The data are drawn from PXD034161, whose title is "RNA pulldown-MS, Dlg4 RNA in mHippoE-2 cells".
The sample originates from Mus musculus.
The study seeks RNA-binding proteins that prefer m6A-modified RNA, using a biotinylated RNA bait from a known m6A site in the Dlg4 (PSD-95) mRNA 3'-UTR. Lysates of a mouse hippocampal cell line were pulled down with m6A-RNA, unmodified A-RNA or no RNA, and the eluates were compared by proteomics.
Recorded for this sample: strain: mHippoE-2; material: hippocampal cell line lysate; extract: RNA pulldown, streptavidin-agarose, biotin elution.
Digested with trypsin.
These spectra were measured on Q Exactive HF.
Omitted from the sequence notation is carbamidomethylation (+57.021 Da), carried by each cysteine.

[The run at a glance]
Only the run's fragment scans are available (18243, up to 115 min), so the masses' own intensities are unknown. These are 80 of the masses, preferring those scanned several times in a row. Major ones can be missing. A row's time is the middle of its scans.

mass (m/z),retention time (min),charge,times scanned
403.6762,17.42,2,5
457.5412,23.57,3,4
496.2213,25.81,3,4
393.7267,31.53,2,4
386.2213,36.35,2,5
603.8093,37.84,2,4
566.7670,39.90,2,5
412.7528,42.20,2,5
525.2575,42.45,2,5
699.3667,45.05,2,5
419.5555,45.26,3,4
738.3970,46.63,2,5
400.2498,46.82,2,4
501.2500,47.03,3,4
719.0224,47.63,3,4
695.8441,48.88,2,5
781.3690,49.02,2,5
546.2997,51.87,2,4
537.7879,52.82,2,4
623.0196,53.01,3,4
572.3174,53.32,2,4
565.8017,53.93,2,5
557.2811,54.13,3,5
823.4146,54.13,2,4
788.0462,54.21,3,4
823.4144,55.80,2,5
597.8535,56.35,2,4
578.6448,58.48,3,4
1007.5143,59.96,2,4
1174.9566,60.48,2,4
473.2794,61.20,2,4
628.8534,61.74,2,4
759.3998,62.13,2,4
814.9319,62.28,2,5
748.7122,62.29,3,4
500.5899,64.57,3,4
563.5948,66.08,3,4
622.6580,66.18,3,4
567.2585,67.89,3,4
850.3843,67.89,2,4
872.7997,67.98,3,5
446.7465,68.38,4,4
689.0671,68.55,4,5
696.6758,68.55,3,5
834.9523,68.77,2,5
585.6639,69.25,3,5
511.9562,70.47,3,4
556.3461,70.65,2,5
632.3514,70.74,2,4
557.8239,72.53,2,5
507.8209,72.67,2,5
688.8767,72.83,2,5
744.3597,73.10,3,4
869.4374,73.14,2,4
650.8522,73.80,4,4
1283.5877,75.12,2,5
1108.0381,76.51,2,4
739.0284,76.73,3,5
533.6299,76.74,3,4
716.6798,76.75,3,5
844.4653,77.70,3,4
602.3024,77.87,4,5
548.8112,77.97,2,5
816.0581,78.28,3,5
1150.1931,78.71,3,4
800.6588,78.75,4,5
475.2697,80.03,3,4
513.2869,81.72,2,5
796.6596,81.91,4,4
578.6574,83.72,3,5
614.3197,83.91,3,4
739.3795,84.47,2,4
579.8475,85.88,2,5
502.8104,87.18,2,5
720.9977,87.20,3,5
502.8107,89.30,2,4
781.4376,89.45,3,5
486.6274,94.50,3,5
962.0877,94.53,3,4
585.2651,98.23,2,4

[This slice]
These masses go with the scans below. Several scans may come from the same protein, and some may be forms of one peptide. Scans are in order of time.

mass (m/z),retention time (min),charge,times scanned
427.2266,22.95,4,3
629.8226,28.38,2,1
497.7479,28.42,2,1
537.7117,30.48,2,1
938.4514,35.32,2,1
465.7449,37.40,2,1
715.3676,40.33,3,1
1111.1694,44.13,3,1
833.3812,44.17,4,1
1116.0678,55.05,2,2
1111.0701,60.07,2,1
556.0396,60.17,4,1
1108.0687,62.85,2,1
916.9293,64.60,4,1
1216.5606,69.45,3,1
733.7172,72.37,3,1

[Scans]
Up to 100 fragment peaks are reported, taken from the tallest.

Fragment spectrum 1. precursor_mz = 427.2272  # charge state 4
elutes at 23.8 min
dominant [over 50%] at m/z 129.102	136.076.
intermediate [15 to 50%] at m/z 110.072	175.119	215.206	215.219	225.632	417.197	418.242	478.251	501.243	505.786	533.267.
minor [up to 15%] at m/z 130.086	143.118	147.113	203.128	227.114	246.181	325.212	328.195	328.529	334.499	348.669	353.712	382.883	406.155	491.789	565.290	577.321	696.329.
Ions assigned:
- 175.119: y1
- 418.242: y3
- 533.267: y4
- 696.329: y5
- 348.669: y5^2
- 417.197: y6^2
- 501.243: y8^2
- 334.499: y8^3
- 565.290: y9^2
- 478.251: b4
- 577.321: b5
- 505.786: b9^2
- 227.114: b2-17
- 110.072: H immonium
- 136.076: Y immonium
Hits:
  SRPHVKPAHYDKDR - 99%

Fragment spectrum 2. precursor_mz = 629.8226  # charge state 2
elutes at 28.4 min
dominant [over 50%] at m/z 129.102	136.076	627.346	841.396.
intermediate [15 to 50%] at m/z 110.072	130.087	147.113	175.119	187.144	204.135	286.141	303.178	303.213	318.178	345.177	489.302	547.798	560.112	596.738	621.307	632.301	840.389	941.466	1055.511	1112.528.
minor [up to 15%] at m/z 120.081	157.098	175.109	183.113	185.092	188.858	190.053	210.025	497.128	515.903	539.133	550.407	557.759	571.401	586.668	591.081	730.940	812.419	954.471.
Ions assigned:
- 147.113: y1
- 204.135: y2
- 318.178: y3
- 632.301: y6
- 627.346: b5
- 812.419: b7
- 941.466: b8
- 1055.511: b9
- 1112.528: b10
- 129.102: y1-18
- 130.087: y1-17
- 621.307: parent-17^2
Hits:
  IRLEDGQENGK - 99%

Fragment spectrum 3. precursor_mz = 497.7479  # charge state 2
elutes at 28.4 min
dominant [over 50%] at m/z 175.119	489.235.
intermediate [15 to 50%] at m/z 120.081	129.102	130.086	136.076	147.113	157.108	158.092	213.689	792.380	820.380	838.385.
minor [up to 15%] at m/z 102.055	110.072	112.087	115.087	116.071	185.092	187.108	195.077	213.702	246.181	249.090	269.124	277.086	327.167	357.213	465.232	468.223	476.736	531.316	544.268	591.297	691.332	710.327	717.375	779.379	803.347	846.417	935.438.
Ions assigned:
- 175.119: y1
- 710.327: y5
- 838.385: y6
- 544.268: b4
- 691.332: b5
- 820.380: b6
- 157.108: y1-18
- 158.092: y1-17
- 803.347: b6-17
- 792.380: a6
- 489.235: parent-17^2
- 102.055: E immonium
- 112.087: R-17 immonium
- 120.081: F immonium
Hits:
  RQVCFER - 98%

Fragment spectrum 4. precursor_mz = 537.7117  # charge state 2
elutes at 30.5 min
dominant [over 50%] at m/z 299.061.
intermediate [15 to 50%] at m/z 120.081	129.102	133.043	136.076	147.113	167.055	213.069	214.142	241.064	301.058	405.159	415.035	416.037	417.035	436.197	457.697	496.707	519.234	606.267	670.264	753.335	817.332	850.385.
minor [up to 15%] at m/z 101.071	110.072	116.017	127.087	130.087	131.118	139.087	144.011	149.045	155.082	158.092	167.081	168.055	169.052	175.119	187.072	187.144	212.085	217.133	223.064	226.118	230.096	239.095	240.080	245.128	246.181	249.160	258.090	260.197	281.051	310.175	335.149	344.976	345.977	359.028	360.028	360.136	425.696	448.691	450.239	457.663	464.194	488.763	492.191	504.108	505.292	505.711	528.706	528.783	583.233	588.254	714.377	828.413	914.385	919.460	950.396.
Ions assigned:
- 175.119: y1
- 335.149: y2
- 436.197: y3
- 583.233: y4
- 670.264: y5
- 817.332: y6
- 914.385: y7
- 457.697: y7^2
- 258.090: b2
- 405.159: b3
- 492.191: b4
- 158.092: y1-17
- 519.234: y4-64
- 606.267: y5-64
- 753.335: y6-64
- 850.385: y7-64
- 425.696: y7-64^2
- 448.691: y7-18^2
- 240.080: b2-18
- 133.043: a1
- 230.096: a2
- 464.194: a4
- 505.711: parent-64^2
- 528.706: parent-18^2
- 120.081: F immonium
Hits:
  CPFSM(ox)TCR - 99%

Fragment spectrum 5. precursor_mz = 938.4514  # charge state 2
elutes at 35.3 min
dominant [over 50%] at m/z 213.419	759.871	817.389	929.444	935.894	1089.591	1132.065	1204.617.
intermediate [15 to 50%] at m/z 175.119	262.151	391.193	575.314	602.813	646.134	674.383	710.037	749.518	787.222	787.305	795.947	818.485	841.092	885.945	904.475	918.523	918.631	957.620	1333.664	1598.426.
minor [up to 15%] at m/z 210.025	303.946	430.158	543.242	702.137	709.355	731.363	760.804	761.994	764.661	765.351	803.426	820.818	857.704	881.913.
Ions assigned:
- 175.119: y1
- 262.151: y2
- 391.193: y3
- 575.314: y5
- 674.383: y6
- 803.426: y7
- 904.475: y8
- 1089.591: y10
- 1204.617: y11
- 602.813: y11^2
- 1333.664: y12
- 731.363: y13^2
- 759.871: y14^2
- 817.389: y15^2
- 881.913: y16^2
- 543.242: b5
- 787.305: b7
- 929.444: parent-18^2
- 430.158: internal EDGQ
Hits:
  LEDGQEN(deam)GKTEVAIESR - 99%

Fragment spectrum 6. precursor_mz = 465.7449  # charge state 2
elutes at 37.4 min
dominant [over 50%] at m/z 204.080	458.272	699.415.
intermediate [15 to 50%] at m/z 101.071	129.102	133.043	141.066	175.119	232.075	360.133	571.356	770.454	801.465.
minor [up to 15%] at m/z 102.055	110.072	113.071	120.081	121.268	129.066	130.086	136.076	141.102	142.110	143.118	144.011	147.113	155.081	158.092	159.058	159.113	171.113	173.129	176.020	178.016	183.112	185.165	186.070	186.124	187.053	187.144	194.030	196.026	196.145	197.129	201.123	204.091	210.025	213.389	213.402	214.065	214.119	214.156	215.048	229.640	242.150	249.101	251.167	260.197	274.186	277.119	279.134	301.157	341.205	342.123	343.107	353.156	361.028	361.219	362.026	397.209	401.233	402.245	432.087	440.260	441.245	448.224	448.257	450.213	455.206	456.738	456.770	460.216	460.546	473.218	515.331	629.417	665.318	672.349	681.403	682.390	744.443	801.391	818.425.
Ions assigned:
- 175.119: y1
- 274.186: y2
- 361.219: y3
- 458.272: y4
- 229.640: y4^2
- 571.356: y5
- 699.415: y6
- 770.454: y7
- 232.075: b2
- 360.133: b3
- 473.218: b4
- 158.092: y1-17
- 440.260: y4-18
- 441.245: y4-17
- 681.403: y6-18
- 682.390: y6-17
- 341.205: y6-18^2
- 214.065: b2-18
- 342.123: b3-18
- 343.107: b3-17
- 455.206: b4-18
- 133.043: a1
- 204.080: a2
- 456.738: parent-18^2
- 214.156: internal QL-28
- 242.150: internal QL
- 101.071: Q immonium
Hits:
  CAQLPSVR - 99%

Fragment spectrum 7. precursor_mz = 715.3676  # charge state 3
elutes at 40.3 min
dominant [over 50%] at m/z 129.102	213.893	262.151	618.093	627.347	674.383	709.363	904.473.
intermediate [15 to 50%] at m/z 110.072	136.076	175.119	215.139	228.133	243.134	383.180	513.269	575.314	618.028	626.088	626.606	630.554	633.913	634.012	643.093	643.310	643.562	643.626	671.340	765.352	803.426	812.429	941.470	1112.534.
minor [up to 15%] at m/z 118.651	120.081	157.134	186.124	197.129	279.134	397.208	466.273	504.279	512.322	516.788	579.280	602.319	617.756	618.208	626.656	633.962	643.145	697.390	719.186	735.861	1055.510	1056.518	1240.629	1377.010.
Relative to scan 2, this peptide measures about 885.45 Da heavier. Recurring here: scan 2's b5, b7, b8, b9 and b10.
Ions assigned:
- 175.119: y1
- 262.151: y2
- 504.279: y4
- 575.314: y5
- 674.383: y6
- 803.426: y7
- 904.473: y8
- 516.788: y9^2
- 602.319: y11^2
- 512.322: b4
- 627.347: b5
- 812.429: b7
- 941.470: b8
- 1055.510: b9
- 1112.534: b10
- 1240.629: b11
- 671.340: b12^2
- 735.861: b13^2
- 709.363: parent-18^3
- 186.124: internal GK
- 215.139: internal LE-28
- 243.134: internal LE
- 1056.518: b9+i
Hits:
  IRLEDGQENGKTEVAIESR - 99%

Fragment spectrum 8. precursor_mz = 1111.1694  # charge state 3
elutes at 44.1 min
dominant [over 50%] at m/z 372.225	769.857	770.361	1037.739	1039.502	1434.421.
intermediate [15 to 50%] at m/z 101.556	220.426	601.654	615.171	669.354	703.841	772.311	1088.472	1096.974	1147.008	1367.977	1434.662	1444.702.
Ions assigned:
- 372.225: y4
- 669.354: y7
- 1039.502: y11
- 1096.974: b18^2
- 769.857: y15-17^2
- 1088.472: b18-17^2
- 770.361: y15-17^2+i
Hits:
  ERFHEYLDGDKQEGACQEVPTGDPAEPGAK at M+1 - 60%

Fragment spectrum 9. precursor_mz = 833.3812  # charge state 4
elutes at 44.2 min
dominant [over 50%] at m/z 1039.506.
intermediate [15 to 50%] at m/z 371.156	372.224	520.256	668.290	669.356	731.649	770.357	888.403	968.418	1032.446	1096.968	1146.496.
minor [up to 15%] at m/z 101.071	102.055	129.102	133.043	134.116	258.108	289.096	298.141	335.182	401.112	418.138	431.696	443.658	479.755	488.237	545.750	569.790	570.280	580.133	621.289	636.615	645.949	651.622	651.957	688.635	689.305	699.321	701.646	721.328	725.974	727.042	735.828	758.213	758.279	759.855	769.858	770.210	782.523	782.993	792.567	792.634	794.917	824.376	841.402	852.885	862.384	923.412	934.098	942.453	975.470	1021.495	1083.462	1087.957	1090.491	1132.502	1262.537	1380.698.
Ions assigned:
- 372.224: y4
- 669.356: y7
- 335.182: y7^2
- 841.402: y9
- 942.453: y10
- 1039.506: y11
- 520.256: y11^2
- 569.790: y12^2
- 570.280: b4
- 699.321: b5
- 862.384: b6
- 431.696: b6^2
- 975.470: b7
- 488.237: b7^2
- 1090.491: b8
- 545.750: b8^2
- 1262.537: b10
- 759.855: b12^2
- 824.376: b13^2
- 852.885: b14^2
- 888.403: b15^2
- 968.418: b16^2
- 645.949: b16^3
- 1032.446: b17^2
- 688.635: b17^3
- 1096.968: b18^2
- 731.649: b18^3
- 1146.496: b19^2
- 129.102: y1-18
- 1021.495: y11-18
- 1087.957: b18-18^2
- 102.055: a1
- 258.108: internal QE
- 289.096: internal CQ
- 298.141: internal PAE
- 371.156: internal PTGD
- 418.138: internal CQE
- 101.071: Q immonium
- 133.043: C(cam) immonium
Hits:
  ERFHEYLDGDKQEGACQEVPTGDPAEPGAK - 99%

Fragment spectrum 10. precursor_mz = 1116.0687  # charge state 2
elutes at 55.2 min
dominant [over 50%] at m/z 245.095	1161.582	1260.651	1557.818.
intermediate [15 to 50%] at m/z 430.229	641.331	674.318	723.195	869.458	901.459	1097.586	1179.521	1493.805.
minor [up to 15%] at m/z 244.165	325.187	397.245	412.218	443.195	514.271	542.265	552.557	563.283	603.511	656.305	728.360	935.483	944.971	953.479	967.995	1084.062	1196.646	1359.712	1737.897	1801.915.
Ions assigned:
- 244.165: y2
- 563.283: y5
- 935.483: y9
- 1161.582: y11
- 1260.651: y12
- 1359.712: y13
- 1557.818: y15
- 1801.915: y17
- 901.459: y17^2
- 944.971: y18^2
- 430.229: b4
- 674.318: b6
- 1097.586: y11-64
- 1196.646: y12-64
- 869.458: y17-64^2
- 325.187: b3-18
- 412.218: b4-18
- 656.305: b6-18
- 953.479: b9-18
- 1084.062: parent-64^2
- 245.095: internal PM(ox)
- 397.245: internal PTVV
- 443.195: internal PM(ox)PT
- 542.265: internal PM(ox)PTV
- 641.331: internal PM(ox)PTVV
Hits:
  LTQSPM(ox)PTVVPETTVAM(ox)ATPK - 90%

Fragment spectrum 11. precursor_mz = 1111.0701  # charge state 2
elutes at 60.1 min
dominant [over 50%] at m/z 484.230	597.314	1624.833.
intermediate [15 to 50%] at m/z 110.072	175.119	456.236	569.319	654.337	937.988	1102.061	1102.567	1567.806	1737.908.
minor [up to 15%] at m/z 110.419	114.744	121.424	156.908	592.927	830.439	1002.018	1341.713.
Ions assigned:
- 175.119: y1
- 830.439: y7
- 1341.713: y12
- 1567.806: y14
- 1624.833: y15
- 1737.908: y16
- 937.988: y17^2
- 1002.018: y19^2
- 484.230: b5
- 597.314: b6
- 654.337: b7
- 456.236: a5
- 569.319: a6
- 1102.061: parent-18^2
- 1102.567: parent-17^2
- 110.072: H immonium
Hits:
  FAGAHLGPEGQNLVQEEVVAR - 90%

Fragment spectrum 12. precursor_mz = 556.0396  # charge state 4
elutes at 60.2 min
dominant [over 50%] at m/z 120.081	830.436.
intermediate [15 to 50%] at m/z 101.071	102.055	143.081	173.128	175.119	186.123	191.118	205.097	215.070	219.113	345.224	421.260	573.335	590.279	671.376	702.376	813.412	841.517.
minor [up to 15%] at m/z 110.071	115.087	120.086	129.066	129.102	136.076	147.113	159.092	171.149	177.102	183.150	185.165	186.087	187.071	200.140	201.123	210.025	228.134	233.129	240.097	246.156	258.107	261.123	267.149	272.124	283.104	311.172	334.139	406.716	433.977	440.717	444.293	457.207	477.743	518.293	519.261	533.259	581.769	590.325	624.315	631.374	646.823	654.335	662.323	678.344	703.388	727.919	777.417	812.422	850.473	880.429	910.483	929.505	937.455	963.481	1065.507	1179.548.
Same neutral mass as scan 11, at another charge and at about the same time. Shared peaks include scan 11's b7, y1 and y7.
Ions assigned:
- 175.119: y1
- 246.156: y2
- 345.224: y3
- 444.293: y4
- 573.335: y5
- 702.376: y6
- 830.436: y7
- 929.505: y8
- 219.113: b2
- 654.335: b7
- 880.429: b9
- 440.717: b9^2
- 937.455: b10
- 1065.507: b11
- 533.259: b11^2
- 1179.548: b12
- 590.279: b12^2
- 646.823: b13^2
- 812.422: y7-18
- 813.412: y7-17
- 406.716: y7-18^2
- 581.769: b12-17^2
- 191.118: a2
- 129.066: internal AG
- 186.087: internal GQ
- 187.071: internal EG
- 200.140: internal NL-28
- 228.134: internal NL
- 240.097: internal QE-18
- 258.107: internal QE
- 101.071: Q immonium
- 102.055: E immonium
- 110.071: H immonium
- 120.081: F immonium
Hits:
  FAGAHLGPEGQNLVQEEVVAR - 99%

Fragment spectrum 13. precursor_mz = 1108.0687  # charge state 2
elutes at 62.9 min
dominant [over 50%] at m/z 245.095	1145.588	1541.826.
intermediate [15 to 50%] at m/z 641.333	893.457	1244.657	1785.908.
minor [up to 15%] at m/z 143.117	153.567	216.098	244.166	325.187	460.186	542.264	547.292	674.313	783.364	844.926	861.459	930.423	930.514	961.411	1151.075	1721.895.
Against scan 10, this peptide measures about 16.00 Da lighter. The peaks in common include scan 10's b6 and y2. Moved by the same mass: that scan's y5 to 547.292, y11 to 1145.588, y12 to 1244.657, y15 to 1541.826, y17 to 1785.908.
Ions assigned:
- 244.166: y2
- 547.292: y5
- 1145.588: y11
- 1244.657: y12
- 1541.826: y15
- 844.926: y16^2
- 1785.908: y17
- 893.457: y17^2
- 674.313: b6
- 861.459: y17-64^2
- 325.187: b3-18
- 216.098: internal QS
- 245.095: internal PM(ox)
- 460.186: internal QSPM(ox)
- 542.264: internal PM(ox)PTV
- 641.333: internal PM(ox)PTVV
Hits:
  LTQSPM(ox)PTVVPETTVAMATPK - 90%

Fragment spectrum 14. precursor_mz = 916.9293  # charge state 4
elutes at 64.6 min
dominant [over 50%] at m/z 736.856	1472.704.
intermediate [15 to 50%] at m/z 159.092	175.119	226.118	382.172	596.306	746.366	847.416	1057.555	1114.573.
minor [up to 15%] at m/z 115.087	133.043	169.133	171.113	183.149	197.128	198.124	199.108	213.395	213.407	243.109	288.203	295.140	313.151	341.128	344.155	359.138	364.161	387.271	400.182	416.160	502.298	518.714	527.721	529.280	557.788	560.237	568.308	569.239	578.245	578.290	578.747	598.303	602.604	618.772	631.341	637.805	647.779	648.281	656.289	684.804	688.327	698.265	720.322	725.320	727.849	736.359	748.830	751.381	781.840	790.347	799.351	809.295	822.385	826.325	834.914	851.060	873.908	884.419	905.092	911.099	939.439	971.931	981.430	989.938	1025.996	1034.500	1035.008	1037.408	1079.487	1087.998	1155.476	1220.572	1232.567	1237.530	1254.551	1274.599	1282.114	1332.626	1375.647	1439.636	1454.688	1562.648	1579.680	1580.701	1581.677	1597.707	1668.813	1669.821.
Ions assigned:
- 175.119: y1
- 288.203: y2
- 387.271: y3
- 502.298: y4
- 631.341: y5
- 746.366: y6
- 847.416: y7
- 1057.555: y9
- 529.280: y9^2
- 1114.573: y10
- 557.788: y10^2
- 1274.599: y11
- 637.805: y11^2
- 1375.647: y12
- 688.327: y12^2
- 1472.704: y13
- 736.856: y13^2
- 1668.813: y15
- 834.914: y15^2
- 1034.500: y19^2
- 243.109: b2
- 698.265: b6
- 826.325: b7
- 527.721: b9^2
- 1155.476: b10
- 578.245: b10^2
- 1254.551: b11
- 656.289: b12^2
- 684.804: b13^2
- 1439.636: b14
- 720.322: b14^2
- 748.830: b15^2
- 1597.707: b16
- 799.351: b16^2
- 1454.688: y13-18
- 727.849: y13-18^2
- 1025.996: y19-17^2
- 341.128: b6-17^2
- 809.295: b7-17
- 1037.408: b9-17
- 518.714: b9-18^2
- 569.239: b10-18^2
- 1237.530: b11-17
- 618.772: b11-18^2
- 647.779: b12-17^2
- 1579.680: b16-18
- 790.347: b16-18^2
- 989.938: b20-18^2
- 1087.998: b22-18^2
- 169.133: internal PV-28
- 171.113: internal TP-28
- 197.128: internal PV
- 198.124: internal PQ-28
- 199.108: internal TP
- 226.118: internal PQ
- 295.140: internal PQS-18
- 313.151: internal PQS
- 359.138: internal PTC
- 400.182: internal PQSS
- 416.160: internal PTCG
- 596.306: internal PQSSPV
- 133.043: C(cam) immonium
- 578.747: b10^2+i
- 648.281: b12-17^2+i
- 1035.008: y19^2+i
- 1669.821: y15+i
Hits:
  QNSCHAQLDTVGGAGTPQSSPVPTCGPLTDEDVIR - 99%

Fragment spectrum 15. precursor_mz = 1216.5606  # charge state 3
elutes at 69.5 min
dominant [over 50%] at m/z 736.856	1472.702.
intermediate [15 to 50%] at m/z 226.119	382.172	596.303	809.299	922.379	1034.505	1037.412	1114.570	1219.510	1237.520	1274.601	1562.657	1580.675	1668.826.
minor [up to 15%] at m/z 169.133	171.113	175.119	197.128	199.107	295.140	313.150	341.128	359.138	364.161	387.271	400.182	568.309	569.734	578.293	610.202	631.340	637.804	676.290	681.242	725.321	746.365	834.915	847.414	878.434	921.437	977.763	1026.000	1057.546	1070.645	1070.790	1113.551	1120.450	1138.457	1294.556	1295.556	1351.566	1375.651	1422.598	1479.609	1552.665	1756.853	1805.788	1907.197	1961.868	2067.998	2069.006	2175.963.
Relative to scan 14, the neutral mass is about 17.03 Da lighter. Recurring here: that scan's y11, y11^2, y12, y13, y13^2, y15, y15^2 and y19^2. Moved by the same mass, divided by the ion's charge: that scan's b6 to 681.242, b7 to 809.299, b10 to 1138.457, b10^2 to 569.734, b11 to 1237.520.
Ions assigned:
- 175.119: y1
- 387.271: y3
- 631.340: y5
- 746.365: y6
- 847.414: y7
- 1057.546: y9
- 1114.570: y10
- 1274.601: y11
- 637.804: y11^2
- 1375.651: y12
- 1472.702: y13
- 736.856: y13^2
- 1668.826: y15
- 834.915: y15^2
- 878.434: y16^2
- 2067.998: y19
- 1034.505: y19^2
- 1113.551: y21^2
- 610.202: b5
- 681.242: b6
- 341.128: b6^2
- 809.299: b7
- 922.379: b8
- 1037.412: b9
- 1138.457: b10
- 569.734: b10^2
- 1237.520: b11
- 1294.556: b12
- 1351.566: b13
- 676.290: b13^2
- 1422.598: b14
- 1479.609: b15
- 1580.675: b16
- 1805.788: b18
- 2175.963: b22
- 1026.000: y19-17^2
- 1120.450: b10-18
- 1219.510: b11-18
- 1562.657: b16-18
- 169.133: internal PV-28
- 171.113: internal TP-28
- 197.128: internal PV
- 199.107: internal TP
- 226.119: internal PQ
- 295.140: internal PQS-18
- 313.150: internal PQS
- 359.138: internal PTC
- 400.182: internal PQSS
- 596.303: internal PQSSPV
- 1295.556: b12+i
- 2069.006: y19+i
Hits:
  (pyro)-QNSCHAQLDTVGGAGTPQSSPVPTCGPLTDEDVIR - 99%

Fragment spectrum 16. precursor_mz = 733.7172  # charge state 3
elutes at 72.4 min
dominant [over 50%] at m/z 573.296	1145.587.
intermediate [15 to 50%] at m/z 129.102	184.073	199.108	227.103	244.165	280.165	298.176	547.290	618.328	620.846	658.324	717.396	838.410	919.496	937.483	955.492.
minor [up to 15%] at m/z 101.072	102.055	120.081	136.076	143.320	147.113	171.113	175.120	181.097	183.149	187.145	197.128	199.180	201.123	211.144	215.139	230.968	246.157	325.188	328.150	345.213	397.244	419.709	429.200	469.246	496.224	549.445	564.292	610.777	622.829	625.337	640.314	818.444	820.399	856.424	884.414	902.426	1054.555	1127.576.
Relative to scan 13, the neutral mass is about 15.99 Da lighter. Shared peaks include scan 13's y2, y5 and y11. Shifted by that mass: scan 13's b6 to 658.324.
Ions assigned:
- 147.113: y1
- 244.165: y2
- 345.213: y3
- 547.290: y5
- 618.328: y6
- 717.396: y7
- 818.444: y8
- 919.496: y9
- 1145.587: y11
- 573.296: y11^2
- 622.829: y12^2
- 215.139: b2
- 658.324: b6
- 856.424: b8
- 955.492: b9
- 1054.555: b10
- 129.102: y1-18
- 1127.576: y11-18
- 564.292: y11-18^2
- 197.128: b2-18
- 325.188: b3-18
- 640.314: b6-18
- 838.410: b8-18
- 937.483: b9-18
- 187.145: a2
- 171.113: internal VA
- 181.097: internal PT-18
- 199.108: internal PT
- 201.123: internal TV
- 227.103: internal PE
- 280.165: internal PTV-18
- 298.176: internal PTV
- 328.150: internal PET
- 397.244: internal PTVV
- 429.200: internal PETT
- 625.337: internal PMPTVV
- 101.072: Q immonium
- 102.055: E immonium
Hits:
  LTQSPMPTVVPETTVAMATPK - 99%

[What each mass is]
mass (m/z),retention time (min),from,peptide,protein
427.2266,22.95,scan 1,SRPHVKPAHYDKDR,Dus3l
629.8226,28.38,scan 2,IRLEDGQENGK,Dus3l
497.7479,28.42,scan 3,RQVCFER,Dus3l
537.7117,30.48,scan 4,CPFSM(ox)TCR,Dus3l
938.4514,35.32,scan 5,LEDGQEN(deam)GKTEVAIESR,Dus3l
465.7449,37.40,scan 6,CAQLPSVR,Dus3l
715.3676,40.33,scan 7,IRLEDGQENGKTEVAIESR,Dus3l
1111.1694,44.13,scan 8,ERFHEYLDGDKQEGACQEVPTGDPAEPGAK at M+1 (uncertain),"Dus3l, if the peptide is right"
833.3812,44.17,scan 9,ERFHEYLDGDKQEGACQEVPTGDPAEPGAK,Dus3l
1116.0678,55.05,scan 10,LTQSPM(ox)PTVVPETTVAM(ox)ATPK,Dus3l
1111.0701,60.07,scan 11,FAGAHLGPEGQNLVQEEVVAR,Dus3l
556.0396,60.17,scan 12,FAGAHLGPEGQNLVQEEVVAR,Dus3l
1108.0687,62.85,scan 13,LTQSPM(ox)PTVVPETTVAMATPK,Dus3l
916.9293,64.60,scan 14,QNSCHAQLDTVGGAGTPQSSPVPTCGPLTDEDVIR,Dus3l
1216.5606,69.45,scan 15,(pyro)-QNSCHAQLDTVGGAGTPQSSPVPTCGPLTDEDVIR,Dus3l
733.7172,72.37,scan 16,LTQSPMPTVVPETTVAMATPK,Dus3l

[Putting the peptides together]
- Scans 1, 2, 3, 4, 5, 6, 7, 9, 10, 11, 12, 13, 14, 15 and 16: 11 peptides of tRNA-dihydrouridine(47) synthase [NAD(P)(+)]-like (Dus3l, Q91XI1). These scans cover residues 35-64, 66-84, 98-111, 160-196, 210-216 and 224-279 of its 637 residues. Scan 8 may belong here too.